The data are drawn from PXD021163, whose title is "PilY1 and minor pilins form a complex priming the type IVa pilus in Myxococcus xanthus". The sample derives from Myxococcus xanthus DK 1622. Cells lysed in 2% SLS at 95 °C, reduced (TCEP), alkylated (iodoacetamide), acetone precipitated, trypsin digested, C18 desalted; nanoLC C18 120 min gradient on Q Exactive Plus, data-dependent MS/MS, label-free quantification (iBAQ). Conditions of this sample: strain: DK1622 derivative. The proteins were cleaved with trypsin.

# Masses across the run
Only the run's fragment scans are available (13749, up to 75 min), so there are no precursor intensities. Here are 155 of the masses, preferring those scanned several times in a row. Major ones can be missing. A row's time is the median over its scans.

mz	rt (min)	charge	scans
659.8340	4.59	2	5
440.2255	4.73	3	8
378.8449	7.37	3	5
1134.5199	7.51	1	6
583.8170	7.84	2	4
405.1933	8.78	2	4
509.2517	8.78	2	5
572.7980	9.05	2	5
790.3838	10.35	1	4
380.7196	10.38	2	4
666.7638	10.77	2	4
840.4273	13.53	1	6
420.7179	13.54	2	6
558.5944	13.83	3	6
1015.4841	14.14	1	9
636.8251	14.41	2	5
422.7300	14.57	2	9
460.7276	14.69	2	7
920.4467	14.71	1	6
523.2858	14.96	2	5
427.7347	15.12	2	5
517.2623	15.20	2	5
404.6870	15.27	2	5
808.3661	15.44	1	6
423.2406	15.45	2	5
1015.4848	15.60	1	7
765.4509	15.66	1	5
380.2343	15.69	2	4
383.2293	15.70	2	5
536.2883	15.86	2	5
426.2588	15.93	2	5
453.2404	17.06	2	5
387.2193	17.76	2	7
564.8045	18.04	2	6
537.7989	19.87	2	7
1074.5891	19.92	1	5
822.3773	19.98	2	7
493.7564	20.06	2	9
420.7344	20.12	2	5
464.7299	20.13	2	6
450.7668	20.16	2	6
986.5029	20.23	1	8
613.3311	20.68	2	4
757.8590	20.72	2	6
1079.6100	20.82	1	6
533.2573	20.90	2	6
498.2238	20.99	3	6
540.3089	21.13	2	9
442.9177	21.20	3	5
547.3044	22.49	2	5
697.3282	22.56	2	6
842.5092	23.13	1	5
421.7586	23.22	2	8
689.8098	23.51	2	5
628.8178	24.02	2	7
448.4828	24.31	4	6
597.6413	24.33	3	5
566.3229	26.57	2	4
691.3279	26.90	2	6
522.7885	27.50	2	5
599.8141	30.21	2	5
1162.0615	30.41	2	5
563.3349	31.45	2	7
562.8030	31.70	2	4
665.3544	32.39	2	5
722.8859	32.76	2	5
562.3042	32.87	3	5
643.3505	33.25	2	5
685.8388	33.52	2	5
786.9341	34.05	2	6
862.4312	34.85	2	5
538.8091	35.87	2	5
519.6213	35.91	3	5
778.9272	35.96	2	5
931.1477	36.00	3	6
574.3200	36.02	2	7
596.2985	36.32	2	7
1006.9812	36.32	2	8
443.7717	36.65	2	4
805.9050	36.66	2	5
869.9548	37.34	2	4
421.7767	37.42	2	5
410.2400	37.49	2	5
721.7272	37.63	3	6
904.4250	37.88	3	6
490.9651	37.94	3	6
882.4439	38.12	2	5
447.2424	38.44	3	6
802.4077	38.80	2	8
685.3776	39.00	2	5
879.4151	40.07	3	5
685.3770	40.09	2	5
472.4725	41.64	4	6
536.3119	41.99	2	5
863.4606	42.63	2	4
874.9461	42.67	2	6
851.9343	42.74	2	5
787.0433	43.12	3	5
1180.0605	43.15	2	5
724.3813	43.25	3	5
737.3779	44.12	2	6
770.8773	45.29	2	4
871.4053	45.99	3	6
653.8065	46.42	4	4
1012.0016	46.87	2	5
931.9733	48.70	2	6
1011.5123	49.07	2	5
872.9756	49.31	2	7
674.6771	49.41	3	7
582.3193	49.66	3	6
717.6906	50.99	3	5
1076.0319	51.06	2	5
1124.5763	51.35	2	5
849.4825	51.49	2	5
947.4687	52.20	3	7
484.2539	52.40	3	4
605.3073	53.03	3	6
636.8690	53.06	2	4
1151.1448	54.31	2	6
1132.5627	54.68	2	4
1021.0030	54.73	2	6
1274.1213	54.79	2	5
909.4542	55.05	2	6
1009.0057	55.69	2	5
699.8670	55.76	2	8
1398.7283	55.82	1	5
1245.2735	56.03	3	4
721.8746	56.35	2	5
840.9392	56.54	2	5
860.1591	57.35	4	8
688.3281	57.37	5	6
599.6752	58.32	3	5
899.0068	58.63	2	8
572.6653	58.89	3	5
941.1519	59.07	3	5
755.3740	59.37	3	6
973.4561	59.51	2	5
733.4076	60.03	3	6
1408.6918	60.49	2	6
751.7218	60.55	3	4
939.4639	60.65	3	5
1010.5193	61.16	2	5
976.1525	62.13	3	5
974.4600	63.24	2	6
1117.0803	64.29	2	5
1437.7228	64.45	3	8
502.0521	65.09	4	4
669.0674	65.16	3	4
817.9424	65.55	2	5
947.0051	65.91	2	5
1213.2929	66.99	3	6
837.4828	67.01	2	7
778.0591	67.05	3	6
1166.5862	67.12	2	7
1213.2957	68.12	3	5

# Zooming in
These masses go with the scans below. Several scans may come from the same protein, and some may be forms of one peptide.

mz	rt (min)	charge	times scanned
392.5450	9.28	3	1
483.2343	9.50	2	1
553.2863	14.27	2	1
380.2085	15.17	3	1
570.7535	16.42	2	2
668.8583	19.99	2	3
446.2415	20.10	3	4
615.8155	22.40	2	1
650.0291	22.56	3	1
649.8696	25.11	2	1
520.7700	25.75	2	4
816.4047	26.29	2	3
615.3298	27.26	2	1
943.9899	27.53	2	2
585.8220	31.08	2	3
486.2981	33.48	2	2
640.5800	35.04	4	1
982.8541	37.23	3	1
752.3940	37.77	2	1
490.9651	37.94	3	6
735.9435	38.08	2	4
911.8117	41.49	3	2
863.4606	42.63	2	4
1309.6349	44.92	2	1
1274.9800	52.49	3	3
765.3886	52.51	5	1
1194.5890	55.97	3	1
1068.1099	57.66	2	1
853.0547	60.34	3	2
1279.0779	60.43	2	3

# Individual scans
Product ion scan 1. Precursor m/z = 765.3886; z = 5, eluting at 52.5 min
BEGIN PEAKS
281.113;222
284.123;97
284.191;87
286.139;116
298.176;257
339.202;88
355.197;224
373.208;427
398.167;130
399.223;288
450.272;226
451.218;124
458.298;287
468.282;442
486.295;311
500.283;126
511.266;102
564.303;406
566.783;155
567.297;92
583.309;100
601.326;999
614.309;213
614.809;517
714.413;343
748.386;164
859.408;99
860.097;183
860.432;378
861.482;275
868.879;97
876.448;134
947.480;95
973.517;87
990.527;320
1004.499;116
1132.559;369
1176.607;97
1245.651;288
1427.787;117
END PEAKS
Annotation: 500.28 [y4], 601.33 [y5 +T], 714.41 [y6 +L], 861.48 [y7 +F], 990.53 [y8 +E], 1427.79 [y12], 1176.61 [y20++], 860.10 [y22+++ +PE], 748.39 [b6], 876.45 [b8 +GA], 947.48 [b9 +A], 1004.50 [b10 +G], 1132.56 [b11 +Q], 566.78 [b11++], 1245.65 [b12 +L], 355.20 [y3-NH3], 859.41 [b8-NH3], 614.81 [b12-NH3++], 284.12 [int(PEG)], 339.20 [int(QLP)], 860.43 [y22+++ isotope]
Assignment: IKEVYDGAAGQLPEGSTYEQMKPQIVEFLTQQPK (prob. 0.90)
From: Lipoprotein (MXAN_4966, Q1D2K1)

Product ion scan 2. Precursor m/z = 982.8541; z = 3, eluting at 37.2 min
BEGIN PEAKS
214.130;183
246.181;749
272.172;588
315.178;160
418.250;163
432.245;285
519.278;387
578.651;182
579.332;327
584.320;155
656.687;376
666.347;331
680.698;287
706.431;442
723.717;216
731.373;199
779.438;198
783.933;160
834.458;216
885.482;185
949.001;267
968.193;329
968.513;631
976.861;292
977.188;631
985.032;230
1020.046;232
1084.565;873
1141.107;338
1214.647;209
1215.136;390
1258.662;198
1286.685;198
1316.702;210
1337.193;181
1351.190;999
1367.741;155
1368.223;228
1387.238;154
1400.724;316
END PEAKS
Annotation: 246.18 [y2 +VK], 432.25 [y4 +GE], 519.28 [y5 +S], 666.35 [y6 +F], 779.44 [y7 +L], 1316.70 [y27++], 214.13 [b2 +GR], 315.18 [b3 +T], 418.25 [b8++], 579.33 [b12++], 783.93 [b17++], 834.46 [b18++ +T], 949.00 [b20++ +TQ], 1020.05 [b22++ +AA], 1084.57 [b23++ +E], 1141.11 [b24++ +L], 1214.65 [b25++ +F], 1351.19 [b28++ +SGE], 1400.72 [b29++ +V], 976.86 [prec-H2O+++], 977.19 [prec-NH3+++]
Assignment: GRTPVPARPPGAPGGPTTTQAAELFSGEVK (prob. 0.99)
From: General secretion pathway protein D (gspD, Q1D9E0)

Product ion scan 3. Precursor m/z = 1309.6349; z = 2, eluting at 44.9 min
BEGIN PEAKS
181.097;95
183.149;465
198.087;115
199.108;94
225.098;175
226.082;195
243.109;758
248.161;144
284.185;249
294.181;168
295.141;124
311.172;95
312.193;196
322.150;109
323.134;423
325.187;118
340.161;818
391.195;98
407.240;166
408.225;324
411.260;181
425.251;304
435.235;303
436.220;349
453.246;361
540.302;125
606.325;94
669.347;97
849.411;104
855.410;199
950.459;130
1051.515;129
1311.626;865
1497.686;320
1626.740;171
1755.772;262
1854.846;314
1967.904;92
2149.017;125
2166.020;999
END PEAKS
Annotation: 248.16 [y2 +TK], 606.33 [y5 +QMV], 849.41 [y7 +NE], 950.46 [y8 +T], 1051.52 [y9 +T], 1311.63 [y11 +PY], 1497.69 [y13 +GE], 1626.74 [y14 +E], 1755.77 [y15 +E], 1854.85 [y16 +V], 1967.90 [y17 +I], 2166.02 [y19 +PT], 243.11 [b2 +QN], 340.16 [b3 +P], 453.25 [b4 +I], 2149.02 [y19-NH3], 225.10 [b2-H2O], 226.08 [b2-NH3], 322.15 [b3-H2O], 323.13 [b3-NH3], 435.24 [b4-H2O], 436.22 [b4-NH3], 425.25 [a4], 181.10 [int(PT-H2O)], 199.11 [int(PT)], 294.18 [int(IPT-H2O)], 312.19 [int(IPT)], 325.19 [int(NPI)], 411.26 [int(PTIV)], 540.30 [int(PTIVE)], 669.35 [int(PTIVEE)]
Assignment: QNPIPTIVEEGEPYTTNEQMVTK (prob. 0.99)
From: General secretion pathway protein D (gspD, Q1D9E0)

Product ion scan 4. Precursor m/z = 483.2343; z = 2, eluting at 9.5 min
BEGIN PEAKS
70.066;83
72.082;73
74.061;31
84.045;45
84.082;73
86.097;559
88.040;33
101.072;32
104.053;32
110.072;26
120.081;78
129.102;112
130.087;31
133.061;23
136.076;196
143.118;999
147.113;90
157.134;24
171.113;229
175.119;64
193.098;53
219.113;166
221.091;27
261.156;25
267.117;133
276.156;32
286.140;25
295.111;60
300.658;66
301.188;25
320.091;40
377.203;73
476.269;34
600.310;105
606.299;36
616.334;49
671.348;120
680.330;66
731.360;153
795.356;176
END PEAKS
Annotation: 147.11 [y1 +K], 276.16 [y2 +E], 377.20 [y3 +T], 476.27 [y4 +V], 680.33 [y6 +GM(ox)], 795.36 [y7 +D], 171.11 [b2 +GL], 286.14 [b3 +D], 129.10 [y1-H2O], 130.09 [y1-NH3], 616.33 [y6-CH4SO], 731.36 [y7-CH4SO], 143.12 [a2], 320.09 [int(DGM(ox))], 72.08 [immonium V], 74.06 [immonium T], 84.05 [immonium E-H2O], 84.08 [immonium K-NH3], 86.10 [immonium L/I], 88.04 [immonium D], 104.05 [immonium M]
Assignment: GLDGM(ox)VTEK (prob. 0.99)
From: Lipoprotein (MXAN_4966, Q1D2K1)

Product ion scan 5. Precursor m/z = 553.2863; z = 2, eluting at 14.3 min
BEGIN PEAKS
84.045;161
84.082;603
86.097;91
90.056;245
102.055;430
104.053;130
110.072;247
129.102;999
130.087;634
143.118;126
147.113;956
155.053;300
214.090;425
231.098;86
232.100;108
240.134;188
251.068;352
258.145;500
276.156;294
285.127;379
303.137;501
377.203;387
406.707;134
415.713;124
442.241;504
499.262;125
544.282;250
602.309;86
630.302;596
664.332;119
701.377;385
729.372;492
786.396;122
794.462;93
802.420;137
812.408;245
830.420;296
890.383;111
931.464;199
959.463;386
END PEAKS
Relative to scan 4, the neutral mass is about 140.10 Da heavier. Recurring here: that scan's y1, y2 and y3.
Annotation: 147.11 [y1 +K], 276.16 [y2 +E], 377.20 [y3 +T], 664.33 [y6 +GMV], 442.24 [b4], 499.26 [b5 +G], 630.30 [b6 +M], 729.37 [b7 +V], 830.42 [b8 +T], 415.71 [b8++], 959.46 [b9 +E], 129.10 [y1-H2O], 130.09 [y1-NH3], 258.15 [y2-H2O], 931.46 [y9-H2O], 812.41 [b8-H2O], 406.71 [b8-H2O++], 602.31 [a6], 701.38 [a7], 802.42 [a8], 544.28 [prec-H2O++], 231.10 [int(TE)], 84.05 [immonium E-H2O], 84.08 [immonium K-NH3], 86.10 [immonium L/I], 102.06 [immonium E], 104.05 [immonium M]
Assignment: RGLDGMVTEK (prob. 0.99)
From: Lipoprotein (MXAN_4966, Q1D2K1)

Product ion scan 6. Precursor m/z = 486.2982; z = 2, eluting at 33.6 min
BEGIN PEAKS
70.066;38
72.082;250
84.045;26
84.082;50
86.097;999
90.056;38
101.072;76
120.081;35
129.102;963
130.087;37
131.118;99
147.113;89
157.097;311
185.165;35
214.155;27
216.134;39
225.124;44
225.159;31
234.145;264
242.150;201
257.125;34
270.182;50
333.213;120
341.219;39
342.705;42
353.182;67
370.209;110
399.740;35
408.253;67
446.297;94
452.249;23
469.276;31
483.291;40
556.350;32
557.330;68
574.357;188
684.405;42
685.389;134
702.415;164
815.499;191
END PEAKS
Annotation: 147.11 [y1 +K], 234.15 [y2 +S], 333.21 [y3 +V], 446.30 [y4 +L], 574.36 [y5 +Q], 702.42 [y6 +Q], 815.50 [y7 +L], 408.25 [y7++], 157.10 [b2 +GV], 270.18 [b3 +L], 130.09 [y1-NH3], 216.13 [y2-H2O], 556.35 [y5-H2O], 557.33 [y5-NH3], 684.41 [y6-H2O], 685.39 [y6-NH3], 342.71 [y6-H2O++], 399.74 [y7-NH3++], 129.10 [a2], 214.16 [int(LQ-CO)], 242.15 [int(LQ)], 257.13 [int(QQ)], 341.22 [int(VLQ)], 370.21 [int(LQQ)], 469.28 [int(VLQQ)], 483.29 [int(LQQL)], 72.08 [immonium V], 84.05 [immonium Q-NH3], 84.08 [immonium K-NH3], 86.10 [immonium L/I], 101.07 [immonium Q]
Assignment: GVLQQLVSK (prob. 0.99)
From: General secretion pathway protein D (gspD, Q1D9E0)

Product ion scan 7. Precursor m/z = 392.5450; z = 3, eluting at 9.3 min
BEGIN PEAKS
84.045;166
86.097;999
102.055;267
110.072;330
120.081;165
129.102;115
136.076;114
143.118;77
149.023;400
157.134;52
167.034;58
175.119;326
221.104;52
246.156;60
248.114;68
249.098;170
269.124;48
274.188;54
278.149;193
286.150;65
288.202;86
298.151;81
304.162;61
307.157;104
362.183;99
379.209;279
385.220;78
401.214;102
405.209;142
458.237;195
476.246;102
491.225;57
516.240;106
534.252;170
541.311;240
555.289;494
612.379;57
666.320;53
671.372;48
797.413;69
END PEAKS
Annotation: 304.16 [y2 +RE], 401.21 [y3 +P], 458.24 [y4 +G], 555.29 [y5 +P], 278.15 [y5++], 797.41 [y7 +IE], 379.21 [b3 +IQH], 286.15 [y2-H2O], 666.32 [y6-H2O], 362.18 [b3-NH3], 84.05 [immonium E-H2O], 86.10 [immonium L/I], 102.06 [immonium E], 110.07 [immonium H]
Assignment: IQHIEPGPRE (prob. 0.99)
From: General secretion pathway protein D (gspD, Q1D9E0)

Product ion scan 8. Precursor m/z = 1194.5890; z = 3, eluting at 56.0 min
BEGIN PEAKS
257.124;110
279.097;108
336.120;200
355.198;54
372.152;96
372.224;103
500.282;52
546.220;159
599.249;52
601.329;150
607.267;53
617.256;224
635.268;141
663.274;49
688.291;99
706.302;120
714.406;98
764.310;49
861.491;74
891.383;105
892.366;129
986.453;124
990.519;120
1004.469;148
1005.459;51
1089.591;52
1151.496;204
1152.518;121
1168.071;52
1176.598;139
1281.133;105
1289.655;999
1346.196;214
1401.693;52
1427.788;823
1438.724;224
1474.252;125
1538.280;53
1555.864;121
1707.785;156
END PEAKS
Relative to scan 1, this peptide measures about 241.16 Da lighter. Recurring here: that scan's y4, y5, y6, y7, y8, y12 and y20++. Moved by the same mass: that scan's b9 to 706.30 (b7 here), b11 to 891.38 (b9 here), b12 to 1004.47 (b10 here).
Annotation: 372.22 [y3 +QPK], 500.28 [y4 +Q], 601.33 [y5 +T], 714.41 [y6 +L], 861.49 [y7 +F], 990.52 [y8 +E], 1089.59 [y9 +V], 1427.79 [y12 +PQI], 1555.86 [y13 +K], 1176.60 [y20++], 1289.66 [y22++ +PE], 1346.20 [y23++ +L], 1438.72 [y25++ +GQ], 1474.25 [y26++ +A], 1538.28 [y28++ +GA], 635.27 [b6], 706.30 [b7 +A], 891.38 [b9 +GQ], 1004.47 [b10 +L], 355.20 [y3-NH3], 1168.07 [y20-NH3++], 1281.13 [y22-NH3++], 1401.69 [y24-NH3++], 546.22 [b5-H2O], 617.26 [b6-H2O], 688.29 [b7-H2O], 986.45 [b10-H2O], 257.12 [int(QQ)], 279.10 [int(YD)], 336.12 [int(YDG)]
Assignment: EVYDGAAGQLPEGSTYEQMKPQIVEFLTQQPK (prob. 0.90)
From: Lipoprotein (MXAN_4966, Q1D2K1)

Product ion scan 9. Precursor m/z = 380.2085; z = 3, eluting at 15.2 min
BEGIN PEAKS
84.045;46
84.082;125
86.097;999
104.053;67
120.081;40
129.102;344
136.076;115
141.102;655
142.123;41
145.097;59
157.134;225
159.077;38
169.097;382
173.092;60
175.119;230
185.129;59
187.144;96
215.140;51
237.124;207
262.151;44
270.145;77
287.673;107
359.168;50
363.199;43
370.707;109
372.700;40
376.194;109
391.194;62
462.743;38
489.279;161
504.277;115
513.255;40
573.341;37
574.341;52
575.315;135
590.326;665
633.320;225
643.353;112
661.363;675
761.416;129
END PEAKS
Annotation: 175.12 [y1 +R], 391.19 [y3 +SE], 504.28 [y4 +L], 633.32 [y5 +E], 761.42 [y6 +K], 462.74 [y7++ +Y], 215.14 [b2 +IT], 372.70 [y6-NH3++], 187.14 [a2], 84.05 [immonium E-H2O], 84.08 [immonium K-NH3], 86.10 [immonium L/I], 136.08 [immonium Y]
Assignment: ITYKELSER (prob. 0.99)
From: Lipoprotein (MXAN_4966, Q1D2K1)

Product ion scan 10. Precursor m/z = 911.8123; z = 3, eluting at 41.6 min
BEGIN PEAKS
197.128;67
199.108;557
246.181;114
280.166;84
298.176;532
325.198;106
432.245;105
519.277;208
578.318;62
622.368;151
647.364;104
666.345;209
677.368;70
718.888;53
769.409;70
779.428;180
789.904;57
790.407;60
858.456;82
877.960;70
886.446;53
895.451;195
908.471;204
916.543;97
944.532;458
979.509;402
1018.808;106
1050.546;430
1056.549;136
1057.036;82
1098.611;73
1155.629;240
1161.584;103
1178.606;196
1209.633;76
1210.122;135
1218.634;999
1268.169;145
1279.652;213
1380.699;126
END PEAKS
Compared with scan 2, the neutral mass is about 213.13 Da lighter. Recurring here: scan 2's y2, y4, y5, y6 and y7. Shifted by that mass, divided by the ion's charge: scan 2's b17++ to 677.37 (b15++ here).
Annotation: 246.18 [y2 +VK], 432.25 [y4 +GE], 519.28 [y5 +S], 666.35 [y6 +F], 779.43 [y7 +L], 908.47 [y8 +E], 979.51 [y9 +A], 1050.55 [y10 +A], 1178.61 [y11 +Q], 1279.65 [y12 +T], 1380.70 [y13 +T], 789.90 [y15++ +PT], 895.45 [y18++ +PGG], 1218.63 [y25++], 1268.17 [y26++ +V], 199.11 [b2 +TP], 298.18 [b3 +V], 622.37 [b6 +PAR], 944.53 [b10], 1098.61 [b12 +PG], 1155.63 [b13 +G], 578.32 [b13++], 677.37 [b15++ +PT], 877.96 [b19++], 1161.58 [y11-NH3], 886.45 [y18-H2O++], 1209.63 [y25-H2O++], 1210.12 [y25-NH3++], 280.17 [b3-H2O], 718.89 [b16-H2O++], 769.41 [b17-H2O++], 197.13 [int(PV)], 325.20 [int(PAR)], 790.41 [y15++ isotope]
Assignment: TPVPARPPGAPGGPTTTQAAELFSGEVK (prob. 0.99)
From: General secretion pathway protein D (gspD, Q1D9E0)

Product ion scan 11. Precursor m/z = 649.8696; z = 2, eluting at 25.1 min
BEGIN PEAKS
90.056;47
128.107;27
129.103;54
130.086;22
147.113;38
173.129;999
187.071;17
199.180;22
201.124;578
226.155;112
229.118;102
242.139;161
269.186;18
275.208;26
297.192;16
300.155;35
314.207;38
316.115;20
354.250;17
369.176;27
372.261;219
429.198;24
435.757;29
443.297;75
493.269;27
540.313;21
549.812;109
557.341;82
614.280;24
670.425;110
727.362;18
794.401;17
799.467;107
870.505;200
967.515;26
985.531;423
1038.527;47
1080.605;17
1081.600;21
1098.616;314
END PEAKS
Annotation: 147.11 [y1 +K], 275.21 [y2 +K], 372.26 [y3 +P], 443.30 [y4 +A], 557.34 [y5 +N], 670.43 [y6 +L], 799.47 [y7 +E], 870.51 [y8 +A], 435.76 [y8++], 985.53 [y9 +D], 493.27 [y9++], 1098.62 [y10 +I], 549.81 [y10++], 201.12 [b2 +SI], 314.21 [b3 +I], 129.10 [y1-H2O], 130.09 [y1-NH3], 354.25 [y3-H2O], 540.31 [y5-NH3], 967.52 [y9-H2O], 1080.61 [y10-H2O], 173.13 [a2], 187.07 [int(DA)], 226.16 [int(PK)], 229.12 [int(ID)], 297.19 [int(APK)], 300.16 [int(IDA)], 316.12 [int(DAE)], 429.20 [int(IDAE)], 1081.60 [y10-H2O isotope]
Assignment: SIIDAELNAPKK (prob. 0.99)
From: Lipoprotein (MXAN_4966, Q1D2K1)

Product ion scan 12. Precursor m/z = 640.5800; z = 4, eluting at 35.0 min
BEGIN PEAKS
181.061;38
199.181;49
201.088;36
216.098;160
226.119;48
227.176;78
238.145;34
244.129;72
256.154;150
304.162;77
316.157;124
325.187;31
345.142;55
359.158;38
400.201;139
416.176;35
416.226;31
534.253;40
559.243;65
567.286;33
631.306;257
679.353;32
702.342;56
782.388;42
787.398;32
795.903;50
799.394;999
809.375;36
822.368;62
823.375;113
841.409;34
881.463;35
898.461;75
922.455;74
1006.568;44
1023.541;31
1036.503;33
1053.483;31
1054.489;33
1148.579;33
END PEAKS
Annotation: 304.16 [y2 +ER], 534.25 [y4 +TE], 631.31 [y5 +P], 316.16 [y5++], 702.34 [y6 +A], 799.39 [y7 +P], 400.20 [y7++], 898.46 [y8 +V], 416.18 [y3-NH3], 201.09 [int(EA)], 216.10 [int(SQ)], 244.13 [int(DK)], 345.14 [int(SQE)], 359.16 [int(DDK)]
Assignment: GLSQEAYLKAEIDDKVPAPTEER (prob. 0.90)
From: Lipoprotein (MXAN_4966, Q1D2K1)

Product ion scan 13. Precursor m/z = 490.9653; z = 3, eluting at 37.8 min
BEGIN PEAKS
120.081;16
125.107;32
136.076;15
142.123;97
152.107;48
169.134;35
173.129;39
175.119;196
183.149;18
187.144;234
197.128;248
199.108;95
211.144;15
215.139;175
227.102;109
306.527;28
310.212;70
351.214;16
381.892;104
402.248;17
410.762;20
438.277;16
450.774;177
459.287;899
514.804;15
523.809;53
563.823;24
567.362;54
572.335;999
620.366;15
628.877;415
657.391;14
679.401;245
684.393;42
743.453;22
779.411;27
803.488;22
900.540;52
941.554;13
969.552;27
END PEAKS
Annotation: 175.12 [y1 +R], 567.36 [y5], 410.76 [y7++ +PR], 459.29 [y8++ +P], 523.81 [y9++ +E], 572.34 [y10++ +P], 381.89 [y10+++], 628.88 [y11++ +L], 679.40 [y12++ +T], 215.14 [b2 +LT], 803.49 [y7-NH3], 402.25 [y7-NH3++], 900.54 [y8-NH3], 450.77 [y8-NH3++], 514.80 [y9-H2O++], 563.82 [y10-NH3++], 620.37 [y11-NH3++], 197.13 [b2-H2O], 310.21 [b3-H2O], 187.14 [a2], 183.15 [int(LP-CO)], 199.11 [int(PE-CO)], 211.14 [int(LP)], 227.10 [int(PE)], 351.21 [int(PPR)]
Assignment: LTLPEPPRPPVVR (prob. 0.99)
From: Lipoprotein (MXAN_4966, Q1D2K1)

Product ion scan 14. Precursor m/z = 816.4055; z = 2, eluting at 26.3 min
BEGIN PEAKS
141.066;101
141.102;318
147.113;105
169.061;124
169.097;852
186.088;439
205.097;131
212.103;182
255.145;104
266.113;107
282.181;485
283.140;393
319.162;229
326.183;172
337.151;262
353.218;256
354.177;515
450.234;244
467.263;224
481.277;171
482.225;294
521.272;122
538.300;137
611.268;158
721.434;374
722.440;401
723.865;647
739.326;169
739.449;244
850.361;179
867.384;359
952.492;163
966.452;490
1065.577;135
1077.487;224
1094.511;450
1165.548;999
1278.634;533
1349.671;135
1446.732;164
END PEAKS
Annotation: 147.11 [y1 +K], 319.16 [y3 +GD], 482.23 [y4 +Y], 611.27 [y5 +E], 739.33 [y6 +Q], 867.38 [y7 +Q], 966.45 [y8 +V], 1094.51 [y9 +Q], 1165.55 [y10 +A], 1278.63 [y11 +L], 1349.67 [y12 +A], 1446.73 [y13 +P], 723.87 [y13++], 186.09 [b2 +AN], 283.14 [b3 +P], 354.18 [b4 +A], 467.26 [b5 +L], 538.30 [b6 +A], 850.36 [y7-NH3], 1077.49 [y9-NH3], 169.06 [b2-NH3], 266.11 [b3-NH3], 337.15 [b4-NH3], 450.23 [b5-NH3], 521.27 [b6-NH3], 255.15 [a3], 326.18 [a4], 141.10 [int(PA-CO)], 169.10 [int(PA)], 212.10 [int(NP)], 282.18 [int(PAL)], 353.22 [int(PALA)], 481.28 [int(PALAQ)]
Assignment: ANPALAQVQQEYGDK (prob. 0.98)
From: Lipoprotein (MXAN_4966, Q1D2K1)

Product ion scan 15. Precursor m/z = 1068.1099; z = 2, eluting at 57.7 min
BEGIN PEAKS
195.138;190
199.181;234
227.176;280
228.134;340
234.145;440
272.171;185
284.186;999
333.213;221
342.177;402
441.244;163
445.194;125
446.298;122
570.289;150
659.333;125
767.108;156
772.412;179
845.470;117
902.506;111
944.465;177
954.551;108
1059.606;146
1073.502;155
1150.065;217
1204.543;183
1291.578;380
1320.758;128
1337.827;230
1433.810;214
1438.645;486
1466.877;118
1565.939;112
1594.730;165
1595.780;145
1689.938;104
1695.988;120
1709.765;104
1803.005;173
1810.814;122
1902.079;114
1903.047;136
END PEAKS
Against scan 6, the neutral mass is about 1163.62 Da heavier. Recurring here: that scan's y2, y3 and y4. Moved by the same mass: that scan's b3 to 1433.81 (b13 here).
Annotation: 234.15 [y2 +SK], 333.21 [y3 +V], 446.30 [y4 +L], 1337.83 [y12], 1466.88 [y13 +E], 1565.94 [y14 +V], 954.55 [y17++ +NVE], 228.13 [b2 +VQ], 342.18 [b3 +N], 441.24 [b4 +V], 570.29 [b5 +E], 1433.81 [b13], 1689.94 [b15 +QQ], 845.47 [b15++], 1803.01 [b16 +L], 1902.08 [b17 +V], 1059.61 [prec-NH3++]
Assignment: VQNVEVEPLRGVLQQLVSK (prob. 0.99)
From: General secretion pathway protein D (gspD, Q1D9E0)

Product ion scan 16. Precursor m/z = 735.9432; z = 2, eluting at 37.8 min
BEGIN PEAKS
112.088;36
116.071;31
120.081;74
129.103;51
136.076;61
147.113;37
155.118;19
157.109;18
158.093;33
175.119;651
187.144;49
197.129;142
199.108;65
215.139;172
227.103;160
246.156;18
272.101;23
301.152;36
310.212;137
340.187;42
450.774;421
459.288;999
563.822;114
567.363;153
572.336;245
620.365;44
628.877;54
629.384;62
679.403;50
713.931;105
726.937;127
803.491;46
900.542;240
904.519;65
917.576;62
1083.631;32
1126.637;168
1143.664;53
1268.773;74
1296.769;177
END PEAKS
Same neutral mass as scan 13, at another charge and at about the same time. The peaks in common include that scan's b2, y1, y5, y8++, y10++, y11++ and y12++.
Annotation: 175.12 [y1 +R], 567.36 [y5], 917.58 [y8 +PPR], 459.29 [y8++], 1143.66 [y10 +PE], 572.34 [y10++], 628.88 [y11++ +L], 679.40 [y12++ +T], 215.14 [b2 +LT], 904.52 [b8], 1296.77 [b12], 157.11 [y1-H2O], 158.09 [y1-NH3], 803.49 [y7-NH3], 900.54 [y8-NH3], 450.77 [y8-NH3++], 1126.64 [y10-NH3], 563.82 [y10-NH3++], 620.37 [y11-NH3++], 197.13 [b2-H2O], 310.21 [b3-H2O], 187.14 [a2], 1268.77 [a12], 726.94 [prec-H2O++], 199.11 [int(PE-CO)], 227.10 [int(PE)], 340.19 [int(LPE)], 112.09 [immonium R-NH3], 629.38 [y11++ isotope]
Assignment: LTLPEPPRPPVVR (prob. 0.99)
From: Lipoprotein (MXAN_4966, Q1D2K1)

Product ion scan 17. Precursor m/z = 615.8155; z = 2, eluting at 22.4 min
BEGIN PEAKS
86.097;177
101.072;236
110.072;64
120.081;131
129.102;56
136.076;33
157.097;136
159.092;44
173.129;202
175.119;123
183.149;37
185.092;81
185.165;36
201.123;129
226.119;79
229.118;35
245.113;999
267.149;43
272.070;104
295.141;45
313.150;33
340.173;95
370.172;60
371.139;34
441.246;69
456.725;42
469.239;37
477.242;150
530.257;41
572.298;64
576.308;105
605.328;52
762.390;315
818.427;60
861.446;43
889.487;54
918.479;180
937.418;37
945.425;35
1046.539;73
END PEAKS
Annotation: 175.12 [y1 +R], 477.24 [y5], 576.31 [y6 +V], 762.39 [y7 +W], 918.48 [y9 +GV], 1046.54 [y10 +Q], 572.30 [y11++ +P], 185.09 [b2 +SP], 313.15 [b3 +Q], 370.17 [b4 +G], 469.24 [b5 +V], 295.14 [b3-H2O], 157.10 [a2], 441.25 [a5], 101.07 [immonium Q], 159.09 [immonium W]
Assignment: SPQGVWVGTSGR (prob. 0.99)
From: Iron ABC transporter, periplasmic iron-binding protein (MXAN_0770, Q1DE87)

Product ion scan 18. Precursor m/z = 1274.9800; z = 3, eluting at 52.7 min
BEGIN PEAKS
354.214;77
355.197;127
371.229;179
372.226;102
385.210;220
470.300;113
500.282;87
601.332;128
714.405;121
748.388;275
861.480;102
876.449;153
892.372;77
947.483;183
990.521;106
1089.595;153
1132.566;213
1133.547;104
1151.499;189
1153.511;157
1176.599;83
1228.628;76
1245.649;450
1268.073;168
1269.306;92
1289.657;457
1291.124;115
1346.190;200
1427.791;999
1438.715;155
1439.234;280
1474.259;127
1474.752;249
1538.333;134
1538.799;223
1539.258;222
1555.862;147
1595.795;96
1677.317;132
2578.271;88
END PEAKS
The same neutral mass as scan 1, in a different charge state and at about the same time. Shared peaks include that scan's b12, y4, y5, y6, y7, y8, y12 and y20++.
Annotation: 372.23 [y3 +QPK], 500.28 [y4 +Q], 601.33 [y5 +T], 714.41 [y6 +L], 861.48 [y7 +F], 990.52 [y8 +E], 1089.60 [y9 +V], 1427.79 [y12 +PQI], 1555.86 [y13 +K], 1176.60 [y20++], 2578.27 [y22 +PE], 1289.66 [y22++], 1346.19 [y23++ +L], 1438.72 [y25++ +GQ], 1474.26 [y26++ +A], 1595.80 [y29++ +DGA], 1677.32 [y30++ +Y], 371.23 [b3 +IKE], 470.30 [b4 +V], 748.39 [b6 +YD], 876.45 [b8 +GA], 947.48 [b9 +A], 1132.57 [b11 +GQ], 1245.65 [b12 +L], 354.21 [y3-H2O], 355.20 [y3-NH3], 1228.63 [b12-NH3], 1269.31 [prec-NH3+++], 1474.75 [y26++ isotope]
Assignment: IKEVYDGAAGQLPEGSTYEQMKPQIVEFLTQQPK (prob. 0.99)
From: Lipoprotein (MXAN_4966, Q1D2K1)

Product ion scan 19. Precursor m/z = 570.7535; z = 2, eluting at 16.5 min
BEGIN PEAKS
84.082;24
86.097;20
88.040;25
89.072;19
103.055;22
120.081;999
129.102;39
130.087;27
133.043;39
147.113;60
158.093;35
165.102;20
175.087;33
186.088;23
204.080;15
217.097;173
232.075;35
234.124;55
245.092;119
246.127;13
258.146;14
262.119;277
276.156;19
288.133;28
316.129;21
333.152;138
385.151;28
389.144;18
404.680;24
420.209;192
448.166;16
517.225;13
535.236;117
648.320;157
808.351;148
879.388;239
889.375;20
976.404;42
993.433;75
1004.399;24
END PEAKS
Annotation: 147.11 [y1 +K], 276.16 [y2 +E], 420.21 [y4 +SG], 535.24 [y5 +D], 648.32 [y6 +L], 808.35 [y7 +C(cam)], 404.68 [y7++], 879.39 [y8 +A], 993.43 [y9 +N], 262.12 [b2 +FN], 333.15 [b3 +A], 129.10 [y1-H2O], 130.09 [y1-NH3], 258.15 [y2-H2O], 517.23 [y5-H2O], 976.40 [y9-NH3], 245.09 [b2-NH3], 316.13 [b3-NH3], 234.12 [a2], 158.09 [int(NA-CO)], 186.09 [int(NA)], 204.08 [int(AC(cam)-CO)], 232.08 [int(AC(cam))], 84.08 [immonium K-NH3], 86.10 [immonium L/I], 88.04 [immonium D], 120.08 [immonium F], 133.04 [immonium C(cam)]
Assignment: FNAC(cam)LDSGEK (prob. 0.99)
From: Lipoprotein (MXAN_4966, Q1D2K1)

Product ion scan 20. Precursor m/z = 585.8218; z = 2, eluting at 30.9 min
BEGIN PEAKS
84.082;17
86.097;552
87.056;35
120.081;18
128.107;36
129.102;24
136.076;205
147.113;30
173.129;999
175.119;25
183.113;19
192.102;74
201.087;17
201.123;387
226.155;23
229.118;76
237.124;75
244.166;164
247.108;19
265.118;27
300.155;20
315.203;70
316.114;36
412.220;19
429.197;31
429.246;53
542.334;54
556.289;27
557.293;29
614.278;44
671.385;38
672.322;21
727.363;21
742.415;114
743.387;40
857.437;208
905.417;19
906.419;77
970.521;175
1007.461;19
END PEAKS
Relative to scan 11, the neutral mass is about 128.10 Da lighter. Recurring here: scan 11's b2 and y1. Moved by the same mass: scan 11's y3 to 244.17 (y2 here), y4 to 315.20 (y3 here), y5 to 429.25 (y4 here), y6 to 542.33 (y5 here), y8 to 742.42 (y7 here).
Annotation: 147.11 [y1 +K], 244.17 [y2 +P], 315.20 [y3 +A], 429.25 [y4 +N], 542.33 [y5 +L], 742.42 [y7 +AE], 857.44 [y8 +D], 970.52 [y9 +I], 201.12 [b2 +SI], 129.10 [y1-H2O], 226.16 [y2-H2O], 412.22 [y4-NH3], 183.11 [b2-H2O], 173.13 [a2], 201.09 [int(AE)], 229.12 [int(ID)], 300.16 [int(IDA)], 316.11 [int(DAE)], 429.20 [int(IDAE)], 84.08 [immonium K-NH3], 86.10 [immonium L/I], 87.06 [immonium N]
Assignment: SIIDAELNAPK (prob. 0.99)
From: Lipoprotein (MXAN_4966, Q1D2K1)

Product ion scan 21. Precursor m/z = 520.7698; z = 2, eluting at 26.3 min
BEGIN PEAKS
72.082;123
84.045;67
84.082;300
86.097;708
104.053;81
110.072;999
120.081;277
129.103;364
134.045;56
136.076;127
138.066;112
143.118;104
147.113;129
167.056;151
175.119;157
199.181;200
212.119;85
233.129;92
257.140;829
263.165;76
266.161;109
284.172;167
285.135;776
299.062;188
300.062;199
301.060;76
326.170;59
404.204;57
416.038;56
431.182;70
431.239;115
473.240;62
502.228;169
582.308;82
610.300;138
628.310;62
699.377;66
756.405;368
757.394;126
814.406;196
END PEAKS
Annotation: 147.11 [y1 +K], 284.17 [y2 +H], 431.24 [y3 +F], 756.41 [y6 +PLD], 285.14 [b2 +HF], 610.30 [b5 +PLD], 129.10 [y1-H2O], 266.16 [y2-H2O], 257.14 [a2], 582.31 [a5], 326.17 [int(PLD)], 473.24 [int(FPLD)], 84.08 [immonium K-NH3], 86.10 [immonium L/I], 110.07 [immonium H], 120.08 [immonium F]
Assignment: HFPLDFHK (prob. 0.98)
From: Lipoprotein (MXAN_4966, Q1D2K1)

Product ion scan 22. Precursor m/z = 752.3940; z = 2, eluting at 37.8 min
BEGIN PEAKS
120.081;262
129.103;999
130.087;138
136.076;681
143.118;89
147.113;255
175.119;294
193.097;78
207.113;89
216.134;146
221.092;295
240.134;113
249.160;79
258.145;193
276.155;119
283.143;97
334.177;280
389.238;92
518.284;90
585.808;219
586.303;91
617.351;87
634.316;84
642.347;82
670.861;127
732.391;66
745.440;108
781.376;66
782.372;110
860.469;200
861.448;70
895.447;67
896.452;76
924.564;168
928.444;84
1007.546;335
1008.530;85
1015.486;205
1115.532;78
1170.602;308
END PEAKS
Annotation: 147.11 [y1 +K], 276.16 [y2 +E], 389.24 [y3 +I], 518.28 [y4 +E], 617.35 [y5 +V], 745.44 [y6 +K], 860.47 [y7 +D], 1007.55 [y8 +F], 1170.60 [y9 +Y], 585.81 [y9++], 642.35 [y10++ +I], 670.86 [y11++ +G], 221.09 [b2 +YG], 334.18 [b3 +I], 1115.53 [b9], 129.10 [y1-H2O], 130.09 [y1-NH3], 258.15 [y2-H2O], 193.10 [a2], 120.08 [immonium F], 136.08 [immonium Y]
Assignment: YGIYFDKVEIEK (prob. 0.99)
From: General secretion pathway protein D (gspD, Q1D9E0)

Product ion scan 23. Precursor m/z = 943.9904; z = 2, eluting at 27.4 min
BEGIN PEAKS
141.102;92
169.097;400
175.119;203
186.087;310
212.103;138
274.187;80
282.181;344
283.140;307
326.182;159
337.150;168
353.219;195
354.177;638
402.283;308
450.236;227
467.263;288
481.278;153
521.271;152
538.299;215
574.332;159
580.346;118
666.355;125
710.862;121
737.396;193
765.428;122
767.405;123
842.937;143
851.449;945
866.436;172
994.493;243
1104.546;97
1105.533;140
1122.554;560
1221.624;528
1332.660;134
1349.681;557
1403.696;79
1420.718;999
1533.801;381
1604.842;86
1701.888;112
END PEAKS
Compared with scan 14, this peptide measures about 255.17 Da heavier. The peaks in common include that scan's b2, b3, b4, b5 and b6. Moved by the same mass: scan 14's y1 to 402.28 (y3 here), y3 to 574.33 (y5 here), y4 to 737.40 (y6 here), y5 to 866.44 (y7 here), y6 to 994.49 (y8 here).
Annotation: 175.12 [y1 +R], 274.19 [y2 +V], 402.28 [y3 +K], 574.33 [y5 +GD], 737.40 [y6 +Y], 866.44 [y7 +E], 994.49 [y8 +Q], 1122.55 [y9 +Q], 1221.62 [y10 +V], 1349.68 [y11 +Q], 1420.72 [y12 +A], 710.86 [y12++], 1533.80 [y13 +L], 767.41 [y13++], 1604.84 [y14 +A], 1701.89 [y15 +P], 851.45 [y15++], 186.09 [b2 +AN], 283.14 [b3 +P], 354.18 [b4 +A], 467.26 [b5 +L], 538.30 [b6 +A], 666.36 [b7 +Q], 765.43 [b8 +V], 1104.55 [y9-H2O], 1105.53 [y9-NH3], 1332.66 [y11-NH3], 1403.70 [y12-NH3], 842.94 [y15-NH3++], 337.15 [b4-NH3], 450.24 [b5-NH3], 521.27 [b6-NH3], 326.18 [a4], 141.10 [int(PA-CO)], 169.10 [int(PA)], 212.10 [int(NP)], 282.18 [int(PAL)], 353.22 [int(PALA)], 481.28 [int(PALAQ)], 580.35 [int(PALAQV)]
Assignment: ANPALAQVQQEYGDKVR (prob. 0.99)
From: Lipoprotein (MXAN_4966, Q1D2K1)

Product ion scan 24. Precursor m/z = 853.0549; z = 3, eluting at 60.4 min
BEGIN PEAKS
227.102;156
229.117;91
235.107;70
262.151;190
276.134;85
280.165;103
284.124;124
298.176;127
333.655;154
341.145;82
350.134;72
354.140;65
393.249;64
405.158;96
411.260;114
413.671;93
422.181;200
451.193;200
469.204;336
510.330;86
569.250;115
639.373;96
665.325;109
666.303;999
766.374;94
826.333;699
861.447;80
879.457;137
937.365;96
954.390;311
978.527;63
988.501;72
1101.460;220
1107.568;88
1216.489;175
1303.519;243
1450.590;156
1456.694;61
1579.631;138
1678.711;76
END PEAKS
Annotation: 262.15 [y2 +SR], 422.18 [y3 +C(cam)], 569.25 [y4 +F], 666.30 [y5 +P], 333.66 [y5++], 826.33 [y6 +C(cam)], 413.67 [y6++], 954.39 [y7 +Q], 1101.46 [y8 +F], 1216.49 [y9 +D], 1303.52 [y10 +S], 1450.59 [y11 +F], 1579.63 [y12 +E], 1678.71 [y13 +V], 341.15 [b4], 469.20 [b6 +GA], 665.33 [b8 +PV], 766.37 [b9 +T], 879.46 [b10 +I], 978.53 [b11 +V], 1107.57 [b12 +E], 1456.69 [b15 +FSD], 405.16 [y3-NH3], 937.37 [y7-NH3], 451.19 [b6-H2O], 861.45 [b10-H2O], 227.10 [int(PE)], 229.12 [int(VE)], 235.11 [int(FS)], 276.13 [int(FQ)], 280.17 [int(PVT-H2O)], 284.12 [int(GPE)], 298.18 [int(PVT)], 350.13 [int(FSD)], 411.26 [int(PVTI)], 510.33 [int(PVTIV)], 639.37 [int(PVTIVE)]
Assignment: GGPEGAPVTIVEFSDFQC(cam)PFC(cam)SR (prob. 0.99)
From: Lipoprotein (MXAN_4966, Q1D2K1)

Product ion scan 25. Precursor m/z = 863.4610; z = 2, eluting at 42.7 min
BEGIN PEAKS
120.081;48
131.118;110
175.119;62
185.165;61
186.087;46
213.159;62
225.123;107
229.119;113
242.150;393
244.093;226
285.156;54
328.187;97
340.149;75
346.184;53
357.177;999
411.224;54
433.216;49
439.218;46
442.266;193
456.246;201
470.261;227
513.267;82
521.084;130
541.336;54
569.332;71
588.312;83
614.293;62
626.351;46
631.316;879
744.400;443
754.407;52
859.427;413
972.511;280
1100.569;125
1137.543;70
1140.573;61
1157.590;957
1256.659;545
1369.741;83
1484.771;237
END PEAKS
Annotation: 175.12 [y1 +R], 346.18 [y4 +GGG], 433.22 [y5 +S], 631.32 [y7 +PT], 744.40 [y8 +I], 859.43 [y9 +D], 972.51 [y10 +I], 1100.57 [y11 +Q], 1157.59 [y12 +G], 1256.66 [y13 +V], 1369.74 [y14 +I], 1484.77 [y15 +D], 242.15 [b2 +IQ], 357.18 [b3 +D], 470.26 [b4 +I], 569.33 [b5 +V], 626.35 [b6 +G], 754.41 [b7 +Q], 614.29 [y7-NH3], 1140.57 [y12-NH3], 225.12 [b2-NH3], 340.15 [b3-NH3], 442.27 [a4], 541.34 [a5], 185.17 [int(IV-CO)], 186.09 [int(GQ)], 213.16 [int(IV)], 229.12 [int(DI)], 244.09 [int(QD)], 285.16 [int(VGQ)], 328.19 [int(DIV)], 456.25 [int(QDIV)]
Assignment: IQDIVGQIDIPTSGGGR (prob. 0.99)
From: General secretion pathway protein D (gspD, Q1D9E0)

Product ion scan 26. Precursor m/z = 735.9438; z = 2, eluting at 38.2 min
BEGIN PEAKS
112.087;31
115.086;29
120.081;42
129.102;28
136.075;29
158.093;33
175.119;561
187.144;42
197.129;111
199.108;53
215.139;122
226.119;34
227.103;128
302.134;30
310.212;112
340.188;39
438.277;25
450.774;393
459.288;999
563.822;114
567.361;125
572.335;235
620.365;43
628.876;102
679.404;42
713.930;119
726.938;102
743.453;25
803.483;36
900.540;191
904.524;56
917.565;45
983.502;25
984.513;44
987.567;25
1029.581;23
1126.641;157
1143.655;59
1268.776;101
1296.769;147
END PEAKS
Same neutral mass as scan 13, in a different charge state and at about the same time. The peaks in common include scan 13's b2, y1, y5, y8++, y10++, y11++ and y12++.
Annotation: 175.12 [y1 +R], 567.36 [y5], 917.57 [y8 +PPR], 459.29 [y8++], 1143.66 [y10 +PE], 572.34 [y10++], 628.88 [y11++ +L], 679.40 [y12++ +T], 215.14 [b2 +LT], 904.52 [b8], 1296.77 [b12], 158.09 [y1-NH3], 803.48 [y7-NH3], 900.54 [y8-NH3], 450.77 [y8-NH3++], 1029.58 [y9-NH3], 1126.64 [y10-NH3], 563.82 [y10-NH3++], 620.37 [y11-NH3++], 197.13 [b2-H2O], 310.21 [b3-H2O], 187.14 [a2], 1268.78 [a12], 726.94 [prec-H2O++], 199.11 [int(PE-CO)], 227.10 [int(PE)], 340.19 [int(LPE)], 112.09 [immonium R-NH3]
Assignment: LTLPEPPRPPVVR (prob. 0.99)
From: Lipoprotein (MXAN_4966, Q1D2K1)

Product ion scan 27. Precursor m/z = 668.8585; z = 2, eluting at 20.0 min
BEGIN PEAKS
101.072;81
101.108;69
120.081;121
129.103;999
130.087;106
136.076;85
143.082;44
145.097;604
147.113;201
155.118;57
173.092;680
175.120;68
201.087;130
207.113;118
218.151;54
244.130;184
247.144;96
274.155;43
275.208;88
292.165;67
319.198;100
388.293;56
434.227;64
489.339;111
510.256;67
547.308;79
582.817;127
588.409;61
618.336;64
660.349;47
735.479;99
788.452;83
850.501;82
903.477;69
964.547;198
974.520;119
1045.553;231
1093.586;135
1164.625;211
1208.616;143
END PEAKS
Annotation: 147.11 [y1 +K], 218.15 [y2 +A], 319.20 [y3 +T], 434.23 [y4 +D], 547.31 [y5 +L], 788.45 [y7 +LQ], 974.52 [y9 +AD], 1045.55 [y10 +A], 1208.62 [y11 +Y], 292.17 [b2 +KY], 129.10 [y1-H2O], 130.09 [y1-NH3], 274.16 [b2-H2O], 101.11 [a1], 660.35 [prec-NH3++], 101.07 [immonium Q], 136.08 [immonium Y]
Assignment: KYAADLQLDTAK (prob. 0.99)
From: Lipoprotein (MXAN_4966, Q1D2K1)
Probably mixed in: TAAENDFVTLKK, charge 2, m/z 668.86; its peaks: 173.09 [b2], 244.13 [b3], 275.21 [y2], 388.29 [y3], 489.34 [y4], 588.41 [y5], 735.48 [y6], 850.50 [y7], 964.55 [y8], 1093.59 [y9], 1164.63 [y10]

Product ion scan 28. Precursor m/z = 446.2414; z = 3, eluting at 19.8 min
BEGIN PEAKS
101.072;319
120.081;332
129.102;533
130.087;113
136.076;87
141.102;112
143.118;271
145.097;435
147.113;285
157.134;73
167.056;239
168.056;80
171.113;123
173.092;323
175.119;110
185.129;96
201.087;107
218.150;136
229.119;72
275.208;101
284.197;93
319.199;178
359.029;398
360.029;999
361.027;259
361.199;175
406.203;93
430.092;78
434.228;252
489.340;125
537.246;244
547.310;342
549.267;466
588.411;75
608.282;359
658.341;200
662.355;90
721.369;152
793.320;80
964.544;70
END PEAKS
Same neutral mass as scan 27, at another charge and at about the same time. The peaks in common include scan 27's y1, y2, y3, y4 and y5.
Annotation: 147.11 [y1 +K], 218.15 [y2 +A], 319.20 [y3 +T], 434.23 [y4 +D], 547.31 [y5 +L], 549.27 [b5], 662.36 [b6 +L], 129.10 [y1-H2O], 130.09 [y1-NH3], 658.34 [y6-NH3], 101.07 [immonium Q], 136.08 [immonium Y]
Assignment: KYAADLQLDTAK (prob. 0.99)
From: Lipoprotein (MXAN_4966, Q1D2K1)

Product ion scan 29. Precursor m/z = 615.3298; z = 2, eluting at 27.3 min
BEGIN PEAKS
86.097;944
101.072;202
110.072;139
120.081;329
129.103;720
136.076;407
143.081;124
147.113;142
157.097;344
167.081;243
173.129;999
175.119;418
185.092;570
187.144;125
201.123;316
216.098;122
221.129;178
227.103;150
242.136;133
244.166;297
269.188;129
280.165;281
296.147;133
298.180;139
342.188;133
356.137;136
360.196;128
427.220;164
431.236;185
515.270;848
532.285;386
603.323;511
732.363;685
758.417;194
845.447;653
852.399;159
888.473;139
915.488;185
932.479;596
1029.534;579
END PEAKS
Annotation: 175.12 [y1 +R], 360.20 [y3 +AN], 431.24 [y4 +A], 532.29 [y5 +T], 603.32 [y6 +A], 732.36 [y7 +E], 845.45 [y8 +L], 932.48 [y9 +S], 1029.53 [y10 +P], 515.27 [y10++], 201.12 [b2 +SL], 298.18 [b3 +P], 342.19 [y3-H2O], 280.17 [b3-H2O], 173.13 [a2], 143.08 [int(AA)], 157.10 [int(PS-CO)], 167.08 [int(PS-H2O)], 185.09 [int(PS)], 427.22 [int(PSLE)], 86.10 [immonium L/I]
Assignment: SLPSLEATAANR (prob. 0.99)
From: von Willebrand factor type A domain protein (MXAN_2537, Q1D9B7)

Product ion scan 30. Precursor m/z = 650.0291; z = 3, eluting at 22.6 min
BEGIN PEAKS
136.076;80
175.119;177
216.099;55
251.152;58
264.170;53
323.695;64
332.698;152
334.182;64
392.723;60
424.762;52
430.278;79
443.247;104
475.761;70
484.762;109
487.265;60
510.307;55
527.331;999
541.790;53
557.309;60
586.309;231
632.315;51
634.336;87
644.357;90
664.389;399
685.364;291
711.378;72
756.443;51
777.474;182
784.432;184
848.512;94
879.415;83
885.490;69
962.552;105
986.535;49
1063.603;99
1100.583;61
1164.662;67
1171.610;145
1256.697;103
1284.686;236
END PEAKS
Annotation: 175.12 [y1 +R], 430.28 [y4 +GVV], 527.33 [y5 +P], 264.17 [y5++], 664.39 [y6 +H], 332.70 [y6++], 777.47 [y7 +L], 848.51 [y8 +A], 424.76 [y8++], 962.55 [y9 +N], 1063.60 [y10 +T], 1164.66 [y11 +T], 557.31 [b5], 685.36 [b6 +Q], 784.43 [b7 +V], 392.72 [b7++], 885.49 [b8 +T], 443.25 [b8++], 986.54 [b9 +T], 1100.58 [b10 +N], 1171.61 [b11 +A], 586.31 [b11++], 1284.69 [b12 +L], 711.38 [b13++ +H], 510.31 [y5-NH3], 334.18 [b6-H2O++], 484.76 [b9-H2O++], 541.79 [b10-H2O++], 634.34 [b12-NH3++], 756.44 [a7], 1256.70 [a12], 644.36 [prec-NH3+++], 216.10 [int(TN)], 251.15 [int(LH)]
Assignment: RLEGTQVTTNALHPGVVR (prob. 0.99)
From: Oxidoreductase, short chain dehydrogenase/reductase family (MXAN_0865, Q1DDZ7)

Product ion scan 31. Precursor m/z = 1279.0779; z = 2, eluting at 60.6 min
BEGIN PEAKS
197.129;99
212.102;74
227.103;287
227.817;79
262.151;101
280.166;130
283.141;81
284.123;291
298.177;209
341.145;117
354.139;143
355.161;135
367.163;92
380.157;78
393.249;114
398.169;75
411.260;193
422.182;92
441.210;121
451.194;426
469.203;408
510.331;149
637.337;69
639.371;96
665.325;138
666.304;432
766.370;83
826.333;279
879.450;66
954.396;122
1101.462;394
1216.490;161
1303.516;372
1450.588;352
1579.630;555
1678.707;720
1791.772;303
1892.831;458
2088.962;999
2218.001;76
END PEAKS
Same neutral mass as scan 24, in a different charge state and at about the same time. The peaks in common include scan 24's y6, y7, y8, y9, y10, y11, y12 and y13.
Annotation: 262.15 [y2 +SR], 422.18 [y3 +C(cam)], 666.30 [y5 +PF], 826.33 [y6 +C(cam)], 954.40 [y7 +Q], 1101.46 [y8 +F], 1216.49 [y9 +D], 1303.52 [y10 +S], 1450.59 [y11 +F], 1579.63 [y12 +E], 1678.71 [y13 +V], 1791.77 [y14 +I], 1892.83 [y15 +T], 2088.96 [y17 +PV], 212.10 [b3 +GGP], 341.15 [b4 +E], 398.17 [b5 +G], 469.20 [b6 +A], 665.33 [b8 +PV], 766.37 [b9 +T], 879.45 [b10 +I], 380.16 [b5-H2O], 451.19 [b6-H2O], 441.21 [a6], 197.13 [int(PV)], 227.10 [int(PE)], 280.17 [int(PVT-H2O)], 284.12 [int(GPE)], 298.18 [int(PVT)], 355.16 [int(PEGA)], 411.26 [int(PVTI)], 510.33 [int(PVTIV)], 639.37 [int(PVTIVE)]
Assignment: GGPEGAPVTIVEFSDFQC(cam)PFC(cam)SR (prob. 0.99)
From: Lipoprotein (MXAN_4966, Q1D2K1)

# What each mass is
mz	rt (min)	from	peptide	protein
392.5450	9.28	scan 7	IQHIEPGPRE	gspD
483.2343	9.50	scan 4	GLDGM(ox)VTEK	Lipoprotein (Q1D2K1)
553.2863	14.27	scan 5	RGLDGMVTEK	Lipoprotein (Q1D2K1)
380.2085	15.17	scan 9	ITYKELSER	Lipoprotein (Q1D2K1)
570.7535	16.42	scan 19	FNAC(cam)LDSGEK	Lipoprotein (Q1D2K1)
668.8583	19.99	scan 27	KYAADLQLDTAK	Lipoprotein (Q1D2K1)
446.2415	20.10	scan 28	KYAADLQLDTAK	Lipoprotein (Q1D2K1)
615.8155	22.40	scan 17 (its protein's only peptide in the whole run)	SPQGVWVGTSGR	Iron ABC transporter, periplasmic iron-binding protein (Q1DE87) (rests on one peptide)
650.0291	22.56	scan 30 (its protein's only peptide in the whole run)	RLEGTQVTTNALHPGVVR	Oxidoreductase, short chain dehydrogenase/reductase family (Q1DDZ7) (rests on one peptide)
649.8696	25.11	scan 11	SIIDAELNAPKK	Lipoprotein (Q1D2K1)
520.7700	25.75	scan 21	HFPLDFHK	Lipoprotein (Q1D2K1)
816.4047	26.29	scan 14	ANPALAQVQQEYGDK	Lipoprotein (Q1D2K1)
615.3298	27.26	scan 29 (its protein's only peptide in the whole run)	SLPSLEATAANR	von Willebrand factor type A domain protein (Q1D9B7) (rests on one peptide)
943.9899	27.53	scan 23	ANPALAQVQQEYGDKVR	Lipoprotein (Q1D2K1)
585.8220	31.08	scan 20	SIIDAELNAPK	Lipoprotein (Q1D2K1)
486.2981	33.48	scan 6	GVLQQLVSK	gspD
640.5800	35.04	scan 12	GLSQEAYLKAEIDDKVPAPTEER	Lipoprotein (Q1D2K1)
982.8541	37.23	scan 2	GRTPVPARPPGAPGGPTTTQAAELFSGEVK	gspD
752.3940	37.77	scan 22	YGIYFDKVEIEK	gspD
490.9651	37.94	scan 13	LTLPEPPRPPVVR	Lipoprotein (Q1D2K1)
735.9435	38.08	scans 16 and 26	LTLPEPPRPPVVR	Lipoprotein (Q1D2K1)
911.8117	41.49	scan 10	TPVPARPPGAPGGPTTTQAAELFSGEVK	gspD
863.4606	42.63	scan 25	IQDIVGQIDIPTSGGGR	gspD
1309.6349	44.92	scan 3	QNPIPTIVEEGEPYTTNEQMVTK	gspD
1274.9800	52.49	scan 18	IKEVYDGAAGQLPEGSTYEQMKPQIVEFLTQQPK	Lipoprotein (Q1D2K1)
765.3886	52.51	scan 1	IKEVYDGAAGQLPEGSTYEQMKPQIVEFLTQQPK	Lipoprotein (Q1D2K1)
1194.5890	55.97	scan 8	EVYDGAAGQLPEGSTYEQMKPQIVEFLTQQPK	Lipoprotein (Q1D2K1)
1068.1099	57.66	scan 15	VQNVEVEPLRGVLQQLVSK	gspD
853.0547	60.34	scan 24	GGPEGAPVTIVEFSDFQC(cam)PFC(cam)SR	Lipoprotein (Q1D2K1)
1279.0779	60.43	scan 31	GGPEGAPVTIVEFSDFQC(cam)PFC(cam)SR	Lipoprotein (Q1D2K1)

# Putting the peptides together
- Scans 1, 4, 5, 8, 9, 11, 12, 13, 14, 16, 18, 19, 20, 21, 23, 24, 26, 27, 28 and 31: 15 peptides of Lipoprotein (MXAN_4966, Q1D2K1). These scans cover residues 56-64, 82-91, 101-157, 176-188, 199-238, 243-250, 289-310 and 350-361 of its 361 residues.
- Scans 2, 3, 6, 7, 10, 15, 22 and 25: 8 peptides of General secretion pathway protein D (gspD, Q1D9E0). These scans cover residues 68-79, 151-173, 177-195, 322-338, 369-398 and 854-863 of its 863 residues.